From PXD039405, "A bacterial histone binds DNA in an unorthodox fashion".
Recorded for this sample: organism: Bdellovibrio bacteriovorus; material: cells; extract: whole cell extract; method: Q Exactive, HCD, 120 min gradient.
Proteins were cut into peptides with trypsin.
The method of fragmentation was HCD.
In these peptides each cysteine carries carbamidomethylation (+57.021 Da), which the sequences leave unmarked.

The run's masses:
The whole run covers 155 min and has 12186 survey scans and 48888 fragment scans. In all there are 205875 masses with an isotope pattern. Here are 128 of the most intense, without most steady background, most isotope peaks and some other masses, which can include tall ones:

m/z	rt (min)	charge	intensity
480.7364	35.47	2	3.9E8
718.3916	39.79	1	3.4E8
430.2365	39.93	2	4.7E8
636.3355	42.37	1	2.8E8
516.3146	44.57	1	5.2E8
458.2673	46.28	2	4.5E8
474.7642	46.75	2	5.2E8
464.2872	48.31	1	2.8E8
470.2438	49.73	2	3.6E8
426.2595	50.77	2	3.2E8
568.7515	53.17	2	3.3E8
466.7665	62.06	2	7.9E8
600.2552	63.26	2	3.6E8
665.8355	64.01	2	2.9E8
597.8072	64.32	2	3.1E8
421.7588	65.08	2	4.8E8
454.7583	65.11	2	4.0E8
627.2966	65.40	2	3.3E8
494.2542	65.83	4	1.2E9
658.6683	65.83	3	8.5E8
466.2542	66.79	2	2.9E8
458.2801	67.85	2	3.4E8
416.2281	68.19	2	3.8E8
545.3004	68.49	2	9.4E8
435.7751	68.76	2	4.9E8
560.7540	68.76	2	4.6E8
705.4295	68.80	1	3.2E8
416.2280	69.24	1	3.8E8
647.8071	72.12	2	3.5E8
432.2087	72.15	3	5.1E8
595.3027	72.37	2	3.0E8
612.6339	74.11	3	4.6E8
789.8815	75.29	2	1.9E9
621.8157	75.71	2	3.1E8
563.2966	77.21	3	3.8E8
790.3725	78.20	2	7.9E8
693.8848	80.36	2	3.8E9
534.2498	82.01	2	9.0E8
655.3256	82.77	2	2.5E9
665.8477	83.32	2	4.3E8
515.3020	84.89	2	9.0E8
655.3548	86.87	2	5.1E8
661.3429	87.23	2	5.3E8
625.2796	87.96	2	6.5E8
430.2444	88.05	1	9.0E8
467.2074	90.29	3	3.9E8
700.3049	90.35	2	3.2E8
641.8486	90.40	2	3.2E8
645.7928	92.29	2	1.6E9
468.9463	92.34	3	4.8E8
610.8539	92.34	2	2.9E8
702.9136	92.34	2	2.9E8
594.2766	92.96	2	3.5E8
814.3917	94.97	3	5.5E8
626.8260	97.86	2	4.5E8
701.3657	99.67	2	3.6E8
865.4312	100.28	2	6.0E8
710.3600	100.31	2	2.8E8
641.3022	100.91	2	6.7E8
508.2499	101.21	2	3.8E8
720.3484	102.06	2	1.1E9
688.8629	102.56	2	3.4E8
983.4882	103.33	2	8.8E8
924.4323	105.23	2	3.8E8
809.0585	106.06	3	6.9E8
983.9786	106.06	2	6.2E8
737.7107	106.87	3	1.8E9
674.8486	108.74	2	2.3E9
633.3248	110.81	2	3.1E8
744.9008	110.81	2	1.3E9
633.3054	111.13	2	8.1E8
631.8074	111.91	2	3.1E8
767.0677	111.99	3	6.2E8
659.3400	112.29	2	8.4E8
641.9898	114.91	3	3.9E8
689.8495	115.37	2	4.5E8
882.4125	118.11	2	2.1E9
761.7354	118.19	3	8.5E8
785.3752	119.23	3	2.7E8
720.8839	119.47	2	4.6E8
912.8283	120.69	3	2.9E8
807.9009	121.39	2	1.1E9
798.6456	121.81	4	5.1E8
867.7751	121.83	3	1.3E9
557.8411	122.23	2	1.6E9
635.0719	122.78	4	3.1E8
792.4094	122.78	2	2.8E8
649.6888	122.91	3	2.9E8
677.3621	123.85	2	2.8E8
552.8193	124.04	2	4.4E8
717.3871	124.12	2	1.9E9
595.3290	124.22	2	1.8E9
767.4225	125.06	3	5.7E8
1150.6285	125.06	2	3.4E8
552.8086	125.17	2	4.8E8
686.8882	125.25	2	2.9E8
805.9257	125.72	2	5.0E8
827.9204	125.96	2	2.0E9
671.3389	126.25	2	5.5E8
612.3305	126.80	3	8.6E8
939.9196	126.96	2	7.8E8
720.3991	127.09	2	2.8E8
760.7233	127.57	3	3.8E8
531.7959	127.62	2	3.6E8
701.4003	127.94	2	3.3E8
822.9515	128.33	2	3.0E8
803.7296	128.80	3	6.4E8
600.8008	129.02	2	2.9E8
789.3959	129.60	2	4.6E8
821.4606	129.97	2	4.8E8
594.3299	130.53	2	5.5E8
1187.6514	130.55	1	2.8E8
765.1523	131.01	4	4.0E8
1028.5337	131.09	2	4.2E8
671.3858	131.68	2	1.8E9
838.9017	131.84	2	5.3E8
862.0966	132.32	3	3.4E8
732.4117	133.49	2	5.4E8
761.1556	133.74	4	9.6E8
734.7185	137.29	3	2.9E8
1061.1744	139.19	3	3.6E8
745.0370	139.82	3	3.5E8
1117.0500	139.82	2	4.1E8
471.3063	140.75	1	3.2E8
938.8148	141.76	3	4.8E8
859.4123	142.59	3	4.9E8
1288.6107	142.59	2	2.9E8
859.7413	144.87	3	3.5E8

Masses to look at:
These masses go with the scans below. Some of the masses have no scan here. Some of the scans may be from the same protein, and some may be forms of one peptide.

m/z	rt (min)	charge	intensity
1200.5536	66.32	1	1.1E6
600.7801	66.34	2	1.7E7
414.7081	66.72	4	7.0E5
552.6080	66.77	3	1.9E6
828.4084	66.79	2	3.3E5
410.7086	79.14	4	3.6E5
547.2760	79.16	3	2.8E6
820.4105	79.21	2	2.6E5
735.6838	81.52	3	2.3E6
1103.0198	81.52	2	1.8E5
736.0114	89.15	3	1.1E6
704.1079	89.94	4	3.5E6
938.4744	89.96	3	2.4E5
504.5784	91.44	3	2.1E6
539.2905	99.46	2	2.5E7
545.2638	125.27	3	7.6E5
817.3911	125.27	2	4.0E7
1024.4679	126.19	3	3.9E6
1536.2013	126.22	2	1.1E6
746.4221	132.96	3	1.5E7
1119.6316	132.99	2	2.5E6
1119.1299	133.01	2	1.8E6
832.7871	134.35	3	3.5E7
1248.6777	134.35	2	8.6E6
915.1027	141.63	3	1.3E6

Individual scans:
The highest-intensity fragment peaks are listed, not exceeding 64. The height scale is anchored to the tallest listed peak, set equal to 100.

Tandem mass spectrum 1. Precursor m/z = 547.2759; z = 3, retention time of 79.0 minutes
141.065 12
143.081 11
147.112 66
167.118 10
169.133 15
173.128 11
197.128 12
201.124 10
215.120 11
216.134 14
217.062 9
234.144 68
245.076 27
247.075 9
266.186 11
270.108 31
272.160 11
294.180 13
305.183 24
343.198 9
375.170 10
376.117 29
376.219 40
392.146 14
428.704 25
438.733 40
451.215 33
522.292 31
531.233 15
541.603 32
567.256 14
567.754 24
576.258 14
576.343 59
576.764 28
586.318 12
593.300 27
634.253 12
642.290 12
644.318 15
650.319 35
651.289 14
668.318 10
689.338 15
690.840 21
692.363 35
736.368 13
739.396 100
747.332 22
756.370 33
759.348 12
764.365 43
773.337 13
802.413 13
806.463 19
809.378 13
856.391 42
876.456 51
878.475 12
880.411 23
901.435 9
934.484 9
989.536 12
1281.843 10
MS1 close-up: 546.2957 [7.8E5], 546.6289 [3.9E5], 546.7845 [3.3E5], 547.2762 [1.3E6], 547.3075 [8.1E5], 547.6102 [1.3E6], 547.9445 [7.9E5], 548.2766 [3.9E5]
Interpreted peaks:
m/z 143.08: int(AA)
m/z 147.11: y1
m/z 173.13: int(SI-CO)
m/z 201.12: int(SI)
m/z 216.13: y2-H2O
m/z 234.14: y2
m/z 245.08: int(DE)
m/z 247.08: int(MD)
m/z 272.16: int(SIA)
m/z 305.18: y3
m/z 343.20: int(SIAA)
m/z 375.17: b3
m/z 376.12: int(MDE)
m/z 376.22: y4
m/z 392.15: int(DEF)
m/z 438.73: y8++
m/z 451.22: b7++
m/z 541.60: precursor-NH3+++
m/z 567.26: b9-H2O++
m/z 567.75: b9-NH3++
m/z 576.26: b9++
m/z 576.34: y6
m/z 634.25: b5-NH3
m/z 651.29: b5
m/z 668.32: b11++
m/z 690.84: y12++
m/z 736.37: a6
m/z 739.40: y7
m/z 747.33: b6-NH3
m/z 756.37: y13++
m/z 764.37: b6
m/z 876.46: y8
m/z 901.44: b7
m/z 989.54: y9
Possible sequences:
1) KMDEFIHYSIAASK (confidence 99%)
Protein: 3-oxoacyl-[acyl-carrier-protein] synthase 2 (fabF, Q6MLJ9)

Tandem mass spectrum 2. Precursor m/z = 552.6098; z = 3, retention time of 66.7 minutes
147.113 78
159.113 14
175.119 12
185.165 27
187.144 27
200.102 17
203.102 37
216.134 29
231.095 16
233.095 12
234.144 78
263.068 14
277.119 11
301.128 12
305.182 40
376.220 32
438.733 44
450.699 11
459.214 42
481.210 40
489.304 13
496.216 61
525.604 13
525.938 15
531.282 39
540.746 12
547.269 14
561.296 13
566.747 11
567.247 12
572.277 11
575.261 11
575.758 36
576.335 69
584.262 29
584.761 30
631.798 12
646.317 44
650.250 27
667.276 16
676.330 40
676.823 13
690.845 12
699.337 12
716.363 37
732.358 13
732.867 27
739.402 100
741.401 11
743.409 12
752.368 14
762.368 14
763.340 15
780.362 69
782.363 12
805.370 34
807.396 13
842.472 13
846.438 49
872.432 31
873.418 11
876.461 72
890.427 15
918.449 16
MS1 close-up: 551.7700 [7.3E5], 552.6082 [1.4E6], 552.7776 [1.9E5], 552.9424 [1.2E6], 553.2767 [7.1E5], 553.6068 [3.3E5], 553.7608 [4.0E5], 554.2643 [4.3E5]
Relative to scan 1, this peptide measures about 16.00 Da heavier. Shared peaks include scan 1's y2, y3, y4, y6, y7, y8, y8++ and y12++. Shifted by that mass, divided by the ion's charge: that scan's b5 to 667.28, b6 to 780.36, b7++ to 459.21, b9++ to 584.26.
Interpreted peaks:
m/z 147.11: y1
m/z 216.13: y2-H2O
m/z 234.14: y2
m/z 263.07: int(M[Oxidation]D)
m/z 277.12: int(EF)
m/z 301.13: int(HY)
m/z 305.18: y3
m/z 376.22: y4
m/z 438.73: y8++
m/z 450.70: b7-NH3++
m/z 459.21: b7++
m/z 489.30: y5
m/z 540.75: b8++
m/z 575.26: b9-H2O++
m/z 576.34: y6
m/z 584.26: b9++
m/z 584.76: b9++ isotope
m/z 631.80: b10-H2O++
m/z 650.25: b5-NH3
m/z 667.28: b5
m/z 690.85: y12++
m/z 716.36: b6-CH4SO
m/z 739.40: y7
m/z 752.37: a6
m/z 763.34: b6-NH3
m/z 780.36: b6
m/z 876.46: y8
Possible sequences:
1) KM[Oxidation]DEFIHYSIAASK (confidence 99%)
Protein: 3-oxoacyl-[acyl-carrier-protein] synthase 2 (fabF, Q6MLJ9)

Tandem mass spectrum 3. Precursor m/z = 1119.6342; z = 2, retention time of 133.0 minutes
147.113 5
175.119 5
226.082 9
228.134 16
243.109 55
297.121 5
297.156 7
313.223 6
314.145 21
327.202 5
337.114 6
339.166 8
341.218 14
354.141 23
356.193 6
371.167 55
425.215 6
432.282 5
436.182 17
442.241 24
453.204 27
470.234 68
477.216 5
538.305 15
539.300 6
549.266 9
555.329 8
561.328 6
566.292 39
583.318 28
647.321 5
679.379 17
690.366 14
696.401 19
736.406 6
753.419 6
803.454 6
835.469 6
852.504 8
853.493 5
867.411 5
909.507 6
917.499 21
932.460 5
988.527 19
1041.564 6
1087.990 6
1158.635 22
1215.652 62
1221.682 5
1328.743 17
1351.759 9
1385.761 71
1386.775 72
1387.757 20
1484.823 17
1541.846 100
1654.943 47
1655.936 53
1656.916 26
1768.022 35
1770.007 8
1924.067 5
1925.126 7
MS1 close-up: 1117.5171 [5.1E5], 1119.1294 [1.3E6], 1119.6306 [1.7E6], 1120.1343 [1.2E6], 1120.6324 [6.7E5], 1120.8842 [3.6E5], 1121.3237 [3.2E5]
Interpreted peaks:
m/z 147.11: y1
m/z 226.08: b2-NH3
m/z 228.13: int(NI)
m/z 243.11: b2
m/z 297.12: b3-NH3
m/z 313.22: y3-H2O
m/z 314.15: b3
m/z 327.20: int(IGVG)
m/z 341.22: int(AGVI)
m/z 354.14: b4-NH3
m/z 356.19: int(QAGV)
m/z 371.17: b4
m/z 432.28: y4
m/z 442.24: a5
m/z 453.20: b5-NH3
m/z 470.23: b5
m/z 561.33: y5
m/z 566.29: b6-NH3
m/z 583.32: b6
m/z 679.38: b7-NH3
m/z 690.37: y6
m/z 696.40: b7
m/z 736.41: b8-NH3
m/z 753.42: b8
m/z 803.45: y7
m/z 835.47: b9-NH3
m/z 852.50: b9
m/z 909.51: b10
m/z 917.50: y8
m/z 988.53: y9
m/z 1158.64: y11
m/z 1215.65: y12
m/z 1328.74: y13
m/z 1385.76: y14
m/z 1386.78: y14 isotope
m/z 1484.82: y15
m/z 1541.85: y16
m/z 1654.94: y17
m/z 1655.94: y17 isotope
m/z 1768.02: y18
Possible sequences:
1) NQAGVIIGVGIGGLANIEETAIK as its M+1 isotope (confidence 99%)
Protein: 3-oxoacyl-[acyl-carrier-protein] synthase 2 (fabF, Q6MLJ9)

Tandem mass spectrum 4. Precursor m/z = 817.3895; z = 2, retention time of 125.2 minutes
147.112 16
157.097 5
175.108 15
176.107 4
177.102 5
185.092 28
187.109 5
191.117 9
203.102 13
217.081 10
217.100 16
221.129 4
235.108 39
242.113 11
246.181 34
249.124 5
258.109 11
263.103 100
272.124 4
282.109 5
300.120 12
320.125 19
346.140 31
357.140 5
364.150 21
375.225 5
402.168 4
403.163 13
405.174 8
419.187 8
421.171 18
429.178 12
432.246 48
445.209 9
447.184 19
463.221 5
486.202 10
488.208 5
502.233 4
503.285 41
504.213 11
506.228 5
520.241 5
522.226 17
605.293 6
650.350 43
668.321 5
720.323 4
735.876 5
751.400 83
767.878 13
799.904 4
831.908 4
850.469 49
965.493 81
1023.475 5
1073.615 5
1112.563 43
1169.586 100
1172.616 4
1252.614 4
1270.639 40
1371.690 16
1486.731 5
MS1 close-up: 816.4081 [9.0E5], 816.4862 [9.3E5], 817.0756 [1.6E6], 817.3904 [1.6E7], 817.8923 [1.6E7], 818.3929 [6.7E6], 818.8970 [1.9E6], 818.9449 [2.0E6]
Interpreted peaks:
m/z 147.11: y1
m/z 175.11: int(TT-CO)
m/z 185.09: int(TT-H2O)
m/z 203.10: int(TT)
m/z 217.08: int(DT)
m/z 221.13: int(TF-CO)
m/z 235.11: a2
m/z 246.18: y2
m/z 249.12: int(TF)
m/z 258.11: int(AGE)
m/z 263.10: b2
m/z 320.13: int(GFD)
m/z 346.14: b3-H2O
m/z 364.15: b3
m/z 375.23: y3
m/z 421.17: int(TGFD)
m/z 432.25: y4
m/z 447.18: b4-H2O
m/z 463.22: int(FDVT)
m/z 503.29: y5
m/z 504.21: b5-H2O
m/z 522.23: b5
m/z 650.35: y6
m/z 751.40: y7
m/z 850.47: y8
m/z 965.49: y9
m/z 1112.56: y10
m/z 1169.59: y11
m/z 1252.61: y12-H2O
m/z 1270.64: y12
m/z 1371.69: y13
Possible sequences:
1) FDTTGFDVTFAGEVK (confidence 99%)
Protein: 3-oxoacyl-[acyl-carrier-protein] synthase 2 (fabF, Q6MLJ9)

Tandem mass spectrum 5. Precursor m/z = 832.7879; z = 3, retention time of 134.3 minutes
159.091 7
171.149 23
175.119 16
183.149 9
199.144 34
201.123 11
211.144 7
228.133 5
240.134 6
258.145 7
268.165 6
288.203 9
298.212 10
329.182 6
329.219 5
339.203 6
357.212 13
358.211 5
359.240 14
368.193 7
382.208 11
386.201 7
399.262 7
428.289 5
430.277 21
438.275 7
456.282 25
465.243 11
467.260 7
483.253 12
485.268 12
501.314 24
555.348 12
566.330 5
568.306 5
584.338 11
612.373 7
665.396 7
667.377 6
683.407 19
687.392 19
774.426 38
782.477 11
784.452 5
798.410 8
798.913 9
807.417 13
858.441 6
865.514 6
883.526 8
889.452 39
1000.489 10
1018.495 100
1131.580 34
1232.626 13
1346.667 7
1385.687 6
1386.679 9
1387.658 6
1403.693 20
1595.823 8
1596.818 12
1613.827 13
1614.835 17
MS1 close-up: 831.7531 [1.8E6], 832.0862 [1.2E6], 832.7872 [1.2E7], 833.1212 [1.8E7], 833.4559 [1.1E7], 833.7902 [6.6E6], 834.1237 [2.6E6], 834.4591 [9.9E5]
Interpreted peaks:
m/z 159.09: W immonium
m/z 171.15: a2
m/z 175.12: y1
m/z 183.15: int(PL-CO)
m/z 199.14: b2
m/z 201.12: int(VT)
m/z 211.14: int(PL)
m/z 228.13: int(VGA)
m/z 240.13: int(VTG-H2O)
m/z 258.15: int(VTG)
m/z 268.17: int(PLG)
m/z 288.20: y2
m/z 298.21: b3
m/z 329.18: int(NTI)
m/z 357.21: int(VVTG)
m/z 359.24: y3
m/z 382.21: int(PLGN)
m/z 386.20: int(LGNT)
m/z 399.26: b4
m/z 428.29: a5
m/z 430.28: y4
m/z 438.28: b5-H2O
m/z 456.28: b5
m/z 483.25: int(PLGNT)
m/z 501.31: y5
m/z 555.35: b6
m/z 612.37: b7
m/z 665.40: b8-H2O
m/z 683.41: b8
m/z 687.39: y6
m/z 774.43: y7
m/z 782.48: b9
m/z 798.41: y15-H2O++
m/z 798.91: y15-H2O++ isotope
m/z 807.42: y15++
m/z 865.51: b10-H2O
m/z 883.53: b10
m/z 889.45: y8
m/z 1000.49: y9-H2O
m/z 1018.50: y9
m/z 1131.58: y10
m/z 1232.63: y11
m/z 1346.67: y12
m/z 1385.69: y13-H2O
m/z 1386.68: y13-H2O isotope
m/z 1403.69: y13
m/z 1595.82: y15-H2O
m/z 1596.82: y15-H2O isotope
m/z 1613.83: y15
m/z 1614.84: y15 isotope
Possible sequences:
1) VVVTGVGAVTPLGNTIEDSWAAAIR (confidence 99%)
Protein: 3-oxoacyl-[acyl-carrier-protein] synthase 2 (fabF, Q6MLJ9)

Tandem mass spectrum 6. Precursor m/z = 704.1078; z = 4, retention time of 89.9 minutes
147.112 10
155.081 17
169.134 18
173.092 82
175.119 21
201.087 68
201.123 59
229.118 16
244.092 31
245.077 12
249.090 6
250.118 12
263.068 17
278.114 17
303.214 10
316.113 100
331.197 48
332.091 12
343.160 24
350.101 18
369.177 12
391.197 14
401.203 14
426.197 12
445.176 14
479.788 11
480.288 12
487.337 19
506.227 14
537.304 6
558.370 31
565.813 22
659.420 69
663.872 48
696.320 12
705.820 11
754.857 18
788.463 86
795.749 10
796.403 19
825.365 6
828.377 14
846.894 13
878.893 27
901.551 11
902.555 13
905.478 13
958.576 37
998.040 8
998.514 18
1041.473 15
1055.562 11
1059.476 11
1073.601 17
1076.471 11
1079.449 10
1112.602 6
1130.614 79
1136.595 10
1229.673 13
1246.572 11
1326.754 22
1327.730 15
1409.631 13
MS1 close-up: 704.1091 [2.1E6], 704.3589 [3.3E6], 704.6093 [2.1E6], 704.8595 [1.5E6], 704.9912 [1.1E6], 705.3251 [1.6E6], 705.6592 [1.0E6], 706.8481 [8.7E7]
Interpreted peaks:
m/z 173.09: a2
m/z 175.12: y1
m/z 201.09: b2
m/z 201.12: int(DI-CO)
m/z 229.12: int(DI)
m/z 245.08: int(ED)
m/z 250.12: int(NY-CO)
m/z 278.11: int(NY)
m/z 303.21: y2
m/z 316.11: b3
m/z 343.16: int(DIN)
m/z 369.18: int(PVGD)
m/z 391.20: int(INY)
m/z 401.20: int(GLET)
m/z 426.20: int(PVGDG)
m/z 479.79: y9++
m/z 480.29: y9++ isotope
m/z 487.34: y4
m/z 506.23: int(DINY)
m/z 537.30: y10++
m/z 558.37: y5
m/z 565.81: y11++
m/z 659.42: y6
m/z 663.87: y13++
m/z 788.46: y7
m/z 795.75: y23+++
m/z 901.55: y8
m/z 905.48: y18++
m/z 958.58: y9
m/z 1073.60: y10
m/z 1112.60: y11-H2O
m/z 1130.61: y11
m/z 1229.67: y12
m/z 1326.75: y13
Possible sequences:
1) AEDINYINAHGTSTPVGDGLETAAIKR (confidence 99%)
Protein: 3-oxoacyl-[acyl-carrier-protein] synthase 2 (fabF, Q6MLJ9)

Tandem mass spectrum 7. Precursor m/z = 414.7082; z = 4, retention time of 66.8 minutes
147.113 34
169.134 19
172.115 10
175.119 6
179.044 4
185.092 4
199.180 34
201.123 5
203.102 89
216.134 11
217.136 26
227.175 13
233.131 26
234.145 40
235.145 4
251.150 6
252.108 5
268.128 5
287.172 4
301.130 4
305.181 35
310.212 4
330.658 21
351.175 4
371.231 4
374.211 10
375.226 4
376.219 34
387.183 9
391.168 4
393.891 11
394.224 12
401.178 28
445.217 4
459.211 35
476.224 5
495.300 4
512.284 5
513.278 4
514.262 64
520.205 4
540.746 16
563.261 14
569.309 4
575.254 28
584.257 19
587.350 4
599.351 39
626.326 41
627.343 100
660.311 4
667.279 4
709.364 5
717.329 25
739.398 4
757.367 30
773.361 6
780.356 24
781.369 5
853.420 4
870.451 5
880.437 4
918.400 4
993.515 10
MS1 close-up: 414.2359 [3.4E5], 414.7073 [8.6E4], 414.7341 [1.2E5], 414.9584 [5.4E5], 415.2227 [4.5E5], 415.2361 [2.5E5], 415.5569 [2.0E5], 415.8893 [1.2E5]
The same neutral mass as scan 2, in a different charge state and at about the same time. Shared peaks include scan 2's b7++, b8++, b9++, y1, y2, y3, y4 and y7.
Interpreted peaks:
m/z 147.11: y1
m/z 216.13: y2-H2O
m/z 234.15: y2
m/z 287.17: y3-H2O
m/z 305.18: y3
m/z 376.22: y4
m/z 391.17: b3
m/z 459.21: b7++
m/z 520.21: b4
m/z 540.75: b8++
m/z 575.25: b9-H2O++
m/z 584.26: b9++
m/z 667.28: b5
m/z 739.40: y7
m/z 780.36: b6
m/z 853.42: b7-CH4SO
Possible sequences:
1) KM[Oxidation]DEFIHYSIAASK (confidence 99%)
Protein: 3-oxoacyl-[acyl-carrier-protein] synthase 2 (fabF, Q6MLJ9)

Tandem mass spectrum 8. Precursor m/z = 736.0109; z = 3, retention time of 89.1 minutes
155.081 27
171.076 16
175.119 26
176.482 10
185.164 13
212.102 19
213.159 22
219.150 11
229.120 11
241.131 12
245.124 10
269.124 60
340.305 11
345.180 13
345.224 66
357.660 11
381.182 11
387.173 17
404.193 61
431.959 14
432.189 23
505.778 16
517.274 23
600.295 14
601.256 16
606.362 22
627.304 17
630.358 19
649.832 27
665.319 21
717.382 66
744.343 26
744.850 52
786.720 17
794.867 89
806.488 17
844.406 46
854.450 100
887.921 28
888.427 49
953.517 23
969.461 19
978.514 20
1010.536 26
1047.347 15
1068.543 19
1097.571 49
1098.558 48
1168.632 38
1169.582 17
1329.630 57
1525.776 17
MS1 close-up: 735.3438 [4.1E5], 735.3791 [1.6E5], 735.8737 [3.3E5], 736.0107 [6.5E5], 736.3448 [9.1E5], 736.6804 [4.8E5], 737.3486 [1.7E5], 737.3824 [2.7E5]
Interpreted peaks: none made
Possible sequences: no peptide assigned

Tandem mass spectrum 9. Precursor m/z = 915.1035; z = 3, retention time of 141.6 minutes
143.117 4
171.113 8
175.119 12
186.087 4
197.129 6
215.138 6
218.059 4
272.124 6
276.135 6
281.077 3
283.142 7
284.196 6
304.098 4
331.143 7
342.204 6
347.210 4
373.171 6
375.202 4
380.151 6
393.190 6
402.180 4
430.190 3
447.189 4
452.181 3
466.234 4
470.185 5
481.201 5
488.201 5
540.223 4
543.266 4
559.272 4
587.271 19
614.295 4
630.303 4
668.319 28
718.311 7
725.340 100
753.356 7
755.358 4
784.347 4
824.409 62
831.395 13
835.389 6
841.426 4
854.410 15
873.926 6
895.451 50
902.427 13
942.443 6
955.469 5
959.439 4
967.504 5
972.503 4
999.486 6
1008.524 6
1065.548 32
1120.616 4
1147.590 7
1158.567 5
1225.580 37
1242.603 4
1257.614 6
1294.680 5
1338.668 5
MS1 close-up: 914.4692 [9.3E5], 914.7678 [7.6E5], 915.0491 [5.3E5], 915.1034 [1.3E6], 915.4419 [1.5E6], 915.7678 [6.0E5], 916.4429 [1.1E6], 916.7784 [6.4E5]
Interpreted peaks:
m/z 143.12: int(GL-CO)
m/z 171.11: int(GL)
m/z 175.12: y1
m/z 186.09: int(AGG)
m/z 197.13: int(TI-H2O)
m/z 215.14: int(TI)
m/z 218.06: int(CG)
m/z 272.12: b3
m/z 276.14: int(GFA)
m/z 284.20: int(LAV)
m/z 331.14: int(ICG)
m/z 373.17: b4
m/z 393.19: y3
m/z 402.18: int(CGLA)
m/z 447.19: int(TDVM)
m/z 470.19: b5-H2O
m/z 488.20: b5
m/z 559.27: a6
m/z 587.27: b6
m/z 668.32: y6
m/z 718.31: b7
m/z 725.34: y7
m/z 755.36: y15-NH3++
m/z 824.41: y8
m/z 831.40: b8
m/z 895.45: y9
m/z 902.43: b9
m/z 959.44: b10
m/z 1008.52: y10
m/z 1065.55: y11
m/z 1225.58: y12
m/z 1338.67: y13
Possible sequences:
1) DGVTDVMLAGGAESTICGLAVGGFASMR as its M+1 isotope (confidence 99%)
Protein: 3-oxoacyl-[acyl-carrier-protein] synthase 2 (fabF, Q6MLJ9)

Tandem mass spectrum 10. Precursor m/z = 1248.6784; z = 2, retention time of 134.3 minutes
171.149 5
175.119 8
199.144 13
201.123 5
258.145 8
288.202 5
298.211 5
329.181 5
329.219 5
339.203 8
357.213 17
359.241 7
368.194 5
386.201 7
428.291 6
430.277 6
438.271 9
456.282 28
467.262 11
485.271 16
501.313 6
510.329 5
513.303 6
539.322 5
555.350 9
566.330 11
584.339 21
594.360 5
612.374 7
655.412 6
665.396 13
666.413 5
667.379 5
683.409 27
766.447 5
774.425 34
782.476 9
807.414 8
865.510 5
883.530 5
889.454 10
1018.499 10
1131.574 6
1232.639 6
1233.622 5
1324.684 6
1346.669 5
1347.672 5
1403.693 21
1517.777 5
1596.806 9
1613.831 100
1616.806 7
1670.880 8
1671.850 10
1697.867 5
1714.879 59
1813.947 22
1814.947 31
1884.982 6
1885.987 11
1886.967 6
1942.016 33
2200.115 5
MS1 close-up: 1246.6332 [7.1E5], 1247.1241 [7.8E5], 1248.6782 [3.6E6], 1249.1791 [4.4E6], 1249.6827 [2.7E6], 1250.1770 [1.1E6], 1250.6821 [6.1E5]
Same neutral mass as scan 5, in a different charge state and at about the same time. Recurring here: that scan's y8, y9, y10, y11, y12, y13, y15 and y15++.
Interpreted peaks:
m/z 171.15: a2
m/z 175.12: y1
m/z 199.14: b2
m/z 201.12: int(VT)
m/z 258.15: int(VTG)
m/z 288.20: y2
m/z 298.21: b3
m/z 329.18: int(NTI)
m/z 357.21: int(VVTG)
m/z 359.24: y3
m/z 386.20: int(LGNT)
m/z 430.28: y4
m/z 438.27: b5-H2O
m/z 456.28: b5
m/z 501.31: y5
m/z 555.35: b6
m/z 594.36: b7-H2O
m/z 612.37: b7
m/z 655.41: a8
m/z 665.40: b8-H2O
m/z 683.41: b8
m/z 774.43: y7
m/z 782.48: b9
m/z 807.41: y15++
m/z 865.51: b10-H2O
m/z 883.53: b10
m/z 889.45: y8
m/z 1018.50: y9
m/z 1131.57: y10
m/z 1232.64: y11
m/z 1346.67: y12
m/z 1347.67: y12 isotope
m/z 1403.69: y13
m/z 1596.81: y15-NH3
m/z 1613.83: y15
m/z 1714.88: y16
m/z 1813.95: y17
m/z 1814.95: y17 isotope
m/z 1884.98: y18
m/z 1885.99: y18 isotope
m/z 1942.02: y19
Possible sequences:
1) VVVTGVGAVTPLGNTIEDSWAAAIR (confidence 99%)
Protein: 3-oxoacyl-[acyl-carrier-protein] synthase 2 (fabF, Q6MLJ9)

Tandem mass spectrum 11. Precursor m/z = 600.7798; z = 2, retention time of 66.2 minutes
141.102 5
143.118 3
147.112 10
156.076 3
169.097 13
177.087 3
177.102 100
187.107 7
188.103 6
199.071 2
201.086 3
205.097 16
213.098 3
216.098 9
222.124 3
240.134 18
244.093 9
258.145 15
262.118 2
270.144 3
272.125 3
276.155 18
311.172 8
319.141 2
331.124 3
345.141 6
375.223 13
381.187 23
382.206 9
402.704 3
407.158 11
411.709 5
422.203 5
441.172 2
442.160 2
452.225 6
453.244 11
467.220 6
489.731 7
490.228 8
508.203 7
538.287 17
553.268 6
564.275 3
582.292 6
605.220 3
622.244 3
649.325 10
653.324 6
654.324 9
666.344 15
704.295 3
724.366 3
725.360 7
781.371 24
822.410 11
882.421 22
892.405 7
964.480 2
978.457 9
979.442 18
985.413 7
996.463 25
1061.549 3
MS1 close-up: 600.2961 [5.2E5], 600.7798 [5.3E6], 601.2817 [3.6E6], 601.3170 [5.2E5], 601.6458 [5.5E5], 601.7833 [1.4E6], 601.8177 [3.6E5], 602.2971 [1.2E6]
Interpreted peaks:
m/z 147.11: y1
m/z 177.10: a2
m/z 188.10: int(NT-CO)
m/z 205.10: b2
m/z 216.10: int(NT)
m/z 244.09: int(DQ)
m/z 258.15: y2-H2O
m/z 262.12: int(FN)
m/z 276.16: y2
m/z 319.14: b3
m/z 331.12: int(NTD)
m/z 345.14: int(TDQ)
m/z 375.22: y3
m/z 407.16: int(DQY)
m/z 489.73: y8-H2O++
m/z 490.23: y8-H2O++ isotope
m/z 508.20: int(TDQY)
m/z 538.29: y4
m/z 649.33: y5-NH3
m/z 666.34: y5
m/z 781.37: y6
m/z 882.42: y7
m/z 978.46: y8-H2O
m/z 979.44: y8-NH3
m/z 996.46: y8
Possible sequences:
1) GFNTDQYVEK (confidence 99%)
Protein: 3-oxoacyl-[acyl-carrier-protein] synthase 2 (fabF, Q6MLJ9)

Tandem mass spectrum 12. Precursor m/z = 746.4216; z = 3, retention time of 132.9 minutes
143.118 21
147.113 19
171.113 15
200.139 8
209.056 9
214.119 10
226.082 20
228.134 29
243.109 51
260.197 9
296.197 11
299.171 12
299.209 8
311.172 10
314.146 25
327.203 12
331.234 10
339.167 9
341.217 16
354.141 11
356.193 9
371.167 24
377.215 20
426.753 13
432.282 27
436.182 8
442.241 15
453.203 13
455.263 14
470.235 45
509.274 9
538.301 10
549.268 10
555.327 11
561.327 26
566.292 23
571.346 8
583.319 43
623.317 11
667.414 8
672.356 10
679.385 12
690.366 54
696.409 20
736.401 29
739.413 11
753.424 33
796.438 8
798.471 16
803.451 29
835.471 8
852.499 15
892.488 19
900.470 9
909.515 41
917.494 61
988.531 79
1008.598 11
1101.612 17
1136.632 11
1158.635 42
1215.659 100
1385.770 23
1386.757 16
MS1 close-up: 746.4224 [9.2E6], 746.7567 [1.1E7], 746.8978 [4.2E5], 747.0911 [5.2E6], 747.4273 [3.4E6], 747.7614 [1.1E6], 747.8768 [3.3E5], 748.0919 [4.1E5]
Interpreted peaks:
m/z 143.12: int(IG-CO)
m/z 147.11: y1
m/z 171.11: int(IG)
m/z 200.14: int(NI-CO)
m/z 214.12: int(GVG)
m/z 226.08: b2-NH3
m/z 228.13: int(NI)
m/z 243.11: b2
m/z 260.20: y2
m/z 299.17: int(LAN)
m/z 314.15: b3
m/z 327.20: int(IGVG)
m/z 331.23: y3
m/z 341.22: int(AGVI)
m/z 354.14: b4-NH3
m/z 356.19: int(QAGV)
m/z 371.17: b4
m/z 432.28: y4
m/z 442.24: a5
m/z 470.24: b5
m/z 555.33: a6
m/z 561.33: y5
m/z 566.29: b6-NH3
m/z 583.32: b6
m/z 672.36: y6-H2O
m/z 690.37: y6
m/z 696.41: b7
m/z 736.40: b8-NH3
m/z 753.42: b8
m/z 803.45: y7
m/z 835.47: b9-NH3
m/z 852.50: b9
m/z 892.49: b10-NH3
m/z 900.47: y8-NH3
m/z 909.52: b10
m/z 917.49: y8
m/z 988.53: y9
m/z 1101.61: y10
m/z 1136.63: b13
m/z 1158.64: y11
m/z 1215.66: y12
m/z 1385.77: y14
Possible sequences:
1) NQAGVIIGVGIGGLANIEETAIK (confidence 99%)
Protein: 3-oxoacyl-[acyl-carrier-protein] synthase 2 (fabF, Q6MLJ9)

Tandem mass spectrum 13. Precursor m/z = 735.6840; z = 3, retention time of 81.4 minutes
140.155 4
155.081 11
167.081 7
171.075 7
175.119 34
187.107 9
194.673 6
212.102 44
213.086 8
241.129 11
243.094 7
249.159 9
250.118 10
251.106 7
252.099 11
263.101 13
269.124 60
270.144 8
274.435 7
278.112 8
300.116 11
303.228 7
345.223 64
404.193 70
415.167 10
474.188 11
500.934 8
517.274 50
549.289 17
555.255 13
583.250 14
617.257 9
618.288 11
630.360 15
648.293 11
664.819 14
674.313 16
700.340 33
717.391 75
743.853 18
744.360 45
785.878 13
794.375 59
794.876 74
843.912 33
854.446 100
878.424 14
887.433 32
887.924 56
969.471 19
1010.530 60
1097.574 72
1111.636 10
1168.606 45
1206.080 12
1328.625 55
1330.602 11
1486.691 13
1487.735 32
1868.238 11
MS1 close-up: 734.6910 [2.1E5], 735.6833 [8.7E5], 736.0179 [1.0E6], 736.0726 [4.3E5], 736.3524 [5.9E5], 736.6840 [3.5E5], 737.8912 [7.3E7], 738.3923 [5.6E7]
Interpreted peaks:
m/z 155.08: b2
m/z 175.12: y1
m/z 187.11: int(SV)
m/z 212.10: int(PN)
m/z 241.13: a3
m/z 250.12: int(NY-CO)
m/z 252.10: b3-NH3
m/z 269.12: b3
m/z 278.11: int(NY)
m/z 345.22: y3
m/z 415.17: b4-NH3
m/z 517.27: y5
m/z 549.29: y11++
m/z 618.29: b6
m/z 630.36: y6
m/z 664.82: y13++
m/z 700.34: y14++
m/z 717.39: y7
m/z 743.85: y15++
m/z 785.88: y16-NH3++
m/z 794.38: y16++
m/z 794.88: y16++ isotope
m/z 843.91: y17++
m/z 854.45: y8
m/z 878.42: y18-H2O++
m/z 887.43: y18++
m/z 1010.53: y10
m/z 1097.57: y11
m/z 1168.61: y12
m/z 1328.63: y13
m/z 1486.69: y15
Possible sequences:
1) GPNYSVTSACASGVHSIGDAVR (confidence 99%)
Protein: 3-oxoacyl-[acyl-carrier-protein] synthase 2 (fabF, Q6MLJ9)

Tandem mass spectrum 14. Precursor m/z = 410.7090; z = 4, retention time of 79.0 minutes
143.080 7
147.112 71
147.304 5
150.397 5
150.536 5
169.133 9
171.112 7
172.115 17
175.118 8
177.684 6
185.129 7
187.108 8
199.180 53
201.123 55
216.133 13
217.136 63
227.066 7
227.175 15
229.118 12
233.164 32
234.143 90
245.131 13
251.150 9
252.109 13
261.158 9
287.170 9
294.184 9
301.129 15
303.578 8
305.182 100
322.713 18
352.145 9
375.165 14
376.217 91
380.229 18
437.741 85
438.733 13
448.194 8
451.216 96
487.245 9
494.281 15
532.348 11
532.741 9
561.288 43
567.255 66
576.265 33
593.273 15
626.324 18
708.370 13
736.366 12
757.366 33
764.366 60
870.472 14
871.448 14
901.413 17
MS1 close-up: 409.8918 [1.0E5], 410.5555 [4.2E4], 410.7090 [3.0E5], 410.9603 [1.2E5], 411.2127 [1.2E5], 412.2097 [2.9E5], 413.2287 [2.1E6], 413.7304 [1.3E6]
The same neutral mass as scan 1, in a different charge state and at about the same time. Recurring here: that scan's b6, b7++, b9++, y1, y2, y3, y4 and y8++.
Interpreted peaks:
m/z 143.08: int(AA)
m/z 147.11: y1
m/z 185.13: int(IA)
m/z 201.12: int(SI)
m/z 216.13: y2-H2O
m/z 233.16: int(FI-CO)
m/z 234.14: y2
m/z 251.15: int(IH)
m/z 261.16: int(FI)
m/z 287.17: y3-H2O
m/z 301.13: int(HY)
m/z 305.18: y3
m/z 375.17: b3
m/z 376.22: y4
m/z 438.73: y8++
m/z 451.22: b7++
m/z 532.74: b8++
m/z 567.26: b9-H2O++
m/z 576.27: b9++
m/z 736.37: a6
m/z 764.37: b6
m/z 901.41: b7
Possible sequences:
1) KMDEFIHYSIAASK (confidence 99%)
Protein: 3-oxoacyl-[acyl-carrier-protein] synthase 2 (fabF, Q6MLJ9)

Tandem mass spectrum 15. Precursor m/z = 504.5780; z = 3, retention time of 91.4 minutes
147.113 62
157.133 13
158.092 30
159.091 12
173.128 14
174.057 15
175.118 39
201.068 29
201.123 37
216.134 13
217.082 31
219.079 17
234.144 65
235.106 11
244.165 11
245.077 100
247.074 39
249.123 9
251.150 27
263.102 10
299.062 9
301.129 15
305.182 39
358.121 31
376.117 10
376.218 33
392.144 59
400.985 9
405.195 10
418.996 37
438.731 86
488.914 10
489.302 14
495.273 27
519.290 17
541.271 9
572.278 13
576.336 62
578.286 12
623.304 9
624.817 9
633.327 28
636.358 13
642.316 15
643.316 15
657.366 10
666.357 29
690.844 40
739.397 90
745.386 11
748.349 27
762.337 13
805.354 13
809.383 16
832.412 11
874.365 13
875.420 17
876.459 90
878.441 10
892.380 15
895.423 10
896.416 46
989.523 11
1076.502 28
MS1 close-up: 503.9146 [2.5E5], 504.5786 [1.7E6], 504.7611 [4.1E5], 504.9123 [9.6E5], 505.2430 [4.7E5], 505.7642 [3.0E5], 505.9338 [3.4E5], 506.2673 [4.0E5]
Compared with scan 1, the neutral mass is about 128.09 Da lighter. Shared peaks include scan 1's y2, y3, y4, y6, y7, y8, y8++ and y12++. Moved by the same mass: that scan's b3 to 247.07 (b2 here).
Interpreted peaks:
m/z 147.11: y1
m/z 173.13: int(SI-CO)
m/z 201.12: int(SI)
m/z 216.13: y2-H2O
m/z 217.08: int(DE-CO)
m/z 219.08: a2
m/z 234.14: y2
m/z 245.08: int(DE)
m/z 247.07: b2
m/z 251.15: int(IH)
m/z 301.13: int(HY)
m/z 305.18: y3
m/z 376.12: b3
m/z 376.22: y4
m/z 392.14: int(DEF)
m/z 438.73: y8++
m/z 489.30: y5
m/z 495.27: y9++
m/z 576.34: y6
m/z 624.82: y11-NH3++
m/z 633.33: y11++
m/z 690.84: y12++
m/z 739.40: y7
m/z 876.46: y8
Possible sequences:
1) MDEFIHYSIAASK (confidence 99%)
Protein: 3-oxoacyl-[acyl-carrier-protein] synthase 2 (fabF, Q6MLJ9)

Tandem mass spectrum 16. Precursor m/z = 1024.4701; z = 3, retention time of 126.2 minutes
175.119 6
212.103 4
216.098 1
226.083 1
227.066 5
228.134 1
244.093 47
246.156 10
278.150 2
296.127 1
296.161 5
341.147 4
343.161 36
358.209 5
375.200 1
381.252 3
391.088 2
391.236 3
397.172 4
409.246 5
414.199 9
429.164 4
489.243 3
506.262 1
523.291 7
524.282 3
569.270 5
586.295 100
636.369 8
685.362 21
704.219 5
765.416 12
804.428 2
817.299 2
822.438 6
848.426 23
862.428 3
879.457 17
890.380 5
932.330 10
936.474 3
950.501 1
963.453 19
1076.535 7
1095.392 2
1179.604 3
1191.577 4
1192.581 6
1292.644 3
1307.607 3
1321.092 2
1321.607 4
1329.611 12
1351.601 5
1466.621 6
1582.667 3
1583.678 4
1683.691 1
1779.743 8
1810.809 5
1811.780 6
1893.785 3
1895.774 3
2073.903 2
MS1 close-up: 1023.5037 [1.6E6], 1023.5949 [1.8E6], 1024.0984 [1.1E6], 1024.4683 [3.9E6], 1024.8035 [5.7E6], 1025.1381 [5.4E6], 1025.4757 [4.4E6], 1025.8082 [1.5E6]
Interpreted peaks:
m/z 175.12: y1
m/z 212.10: int(NP)
m/z 216.10: a2
m/z 226.08: b2-H2O
m/z 227.07: b2-NH3
m/z 228.13: int(QV)
m/z 244.09: b2
m/z 246.16: y2
m/z 278.15: int(PPT-H2O)
m/z 296.16: int(PPT)
m/z 341.15: int(ENP)
m/z 343.16: b3
m/z 375.20: y3
m/z 397.17: b4-NH3
m/z 409.25: int(PPTI)
m/z 414.20: b4
m/z 429.16: int(PSED)
m/z 489.24: y4
m/z 523.29: int(PPTIN)
m/z 569.27: y5-NH3
m/z 586.30: y5
m/z 636.37: int(PPTINL)
m/z 685.36: y6
m/z 704.22: int(PSEDCD)
m/z 804.43: b8-H2O
m/z 822.44: b8
m/z 848.43: y7
m/z 890.38: y15++
m/z 936.47: b9
m/z 963.45: y8
m/z 1076.54: y9
m/z 1191.58: y10
m/z 1192.58: y10 isotope
m/z 1292.64: b12
m/z 1321.09: y23-NH3++
m/z 1329.61: y23++
m/z 1351.60: y11
m/z 1466.62: y12
m/z 1779.74: y15
m/z 1893.79: y16
Possible sequences:
1) DQVAPPTINLENPSEDCDLDYVPNEAR (confidence 99%)
Protein: 3-oxoacyl-[acyl-carrier-protein] synthase 2 (fabF, Q6MLJ9)

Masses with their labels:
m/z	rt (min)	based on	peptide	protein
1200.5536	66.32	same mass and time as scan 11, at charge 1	GFNTDQYVEK	fabF
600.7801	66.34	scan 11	GFNTDQYVEK	fabF
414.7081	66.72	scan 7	KM[Oxidation]DEFIHYSIAASK	fabF
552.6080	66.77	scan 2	KM[Oxidation]DEFIHYSIAASK	fabF
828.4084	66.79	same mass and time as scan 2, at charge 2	KM[Oxidation]DEFIHYSIAASK	fabF
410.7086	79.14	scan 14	KMDEFIHYSIAASK	fabF
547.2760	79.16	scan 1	KMDEFIHYSIAASK	fabF
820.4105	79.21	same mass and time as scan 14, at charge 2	KMDEFIHYSIAASK	fabF
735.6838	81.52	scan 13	GPNYSVTSACASGVHSIGDAVR	fabF
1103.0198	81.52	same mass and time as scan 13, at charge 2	GPNYSVTSACASGVHSIGDAVR	fabF
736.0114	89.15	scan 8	not assigned	-
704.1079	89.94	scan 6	AEDINYINAHGTSTPVGDGLETAAIKR	fabF
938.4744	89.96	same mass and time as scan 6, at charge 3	AEDINYINAHGTSTPVGDGLETAAIKR	fabF
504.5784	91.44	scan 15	MDEFIHYSIAASK	fabF
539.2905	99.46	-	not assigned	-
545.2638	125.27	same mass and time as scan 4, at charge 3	FDTTGFDVTFAGEVK	fabF
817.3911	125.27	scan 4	FDTTGFDVTFAGEVK	fabF
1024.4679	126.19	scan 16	DQVAPPTINLENPSEDCDLDYVPNEAR	fabF
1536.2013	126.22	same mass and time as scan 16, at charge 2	DQVAPPTINLENPSEDCDLDYVPNEAR	fabF
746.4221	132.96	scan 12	NQAGVIIGVGIGGLANIEETAIK	fabF
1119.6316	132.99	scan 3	NQAGVIIGVGIGGLANIEETAIK as its M+1 isotope	fabF
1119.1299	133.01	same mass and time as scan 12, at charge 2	NQAGVIIGVGIGGLANIEETAIK	fabF
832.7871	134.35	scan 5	VVVTGVGAVTPLGNTIEDSWAAAIR	fabF
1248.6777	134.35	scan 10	VVVTGVGAVTPLGNTIEDSWAAAIR	fabF
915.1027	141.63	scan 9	DGVTDVMLAGGAESTICGLAVGGFASMR as its M+1 isotope	fabF

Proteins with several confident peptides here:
- Scans 1, 2, 3, 4, 5, 6, 7, 9, 10, 11, 12, 13, 14, 15 and 16: 10 peptides of 3-oxoacyl-[acyl-carrier-protein] synthase 2 (fabF, Q6MLJ9). These scans cover residues 15-39, 50-74, 79-92, 108-130, 164-185, 189-216, 304-330 and 369-395 of its 423 residues.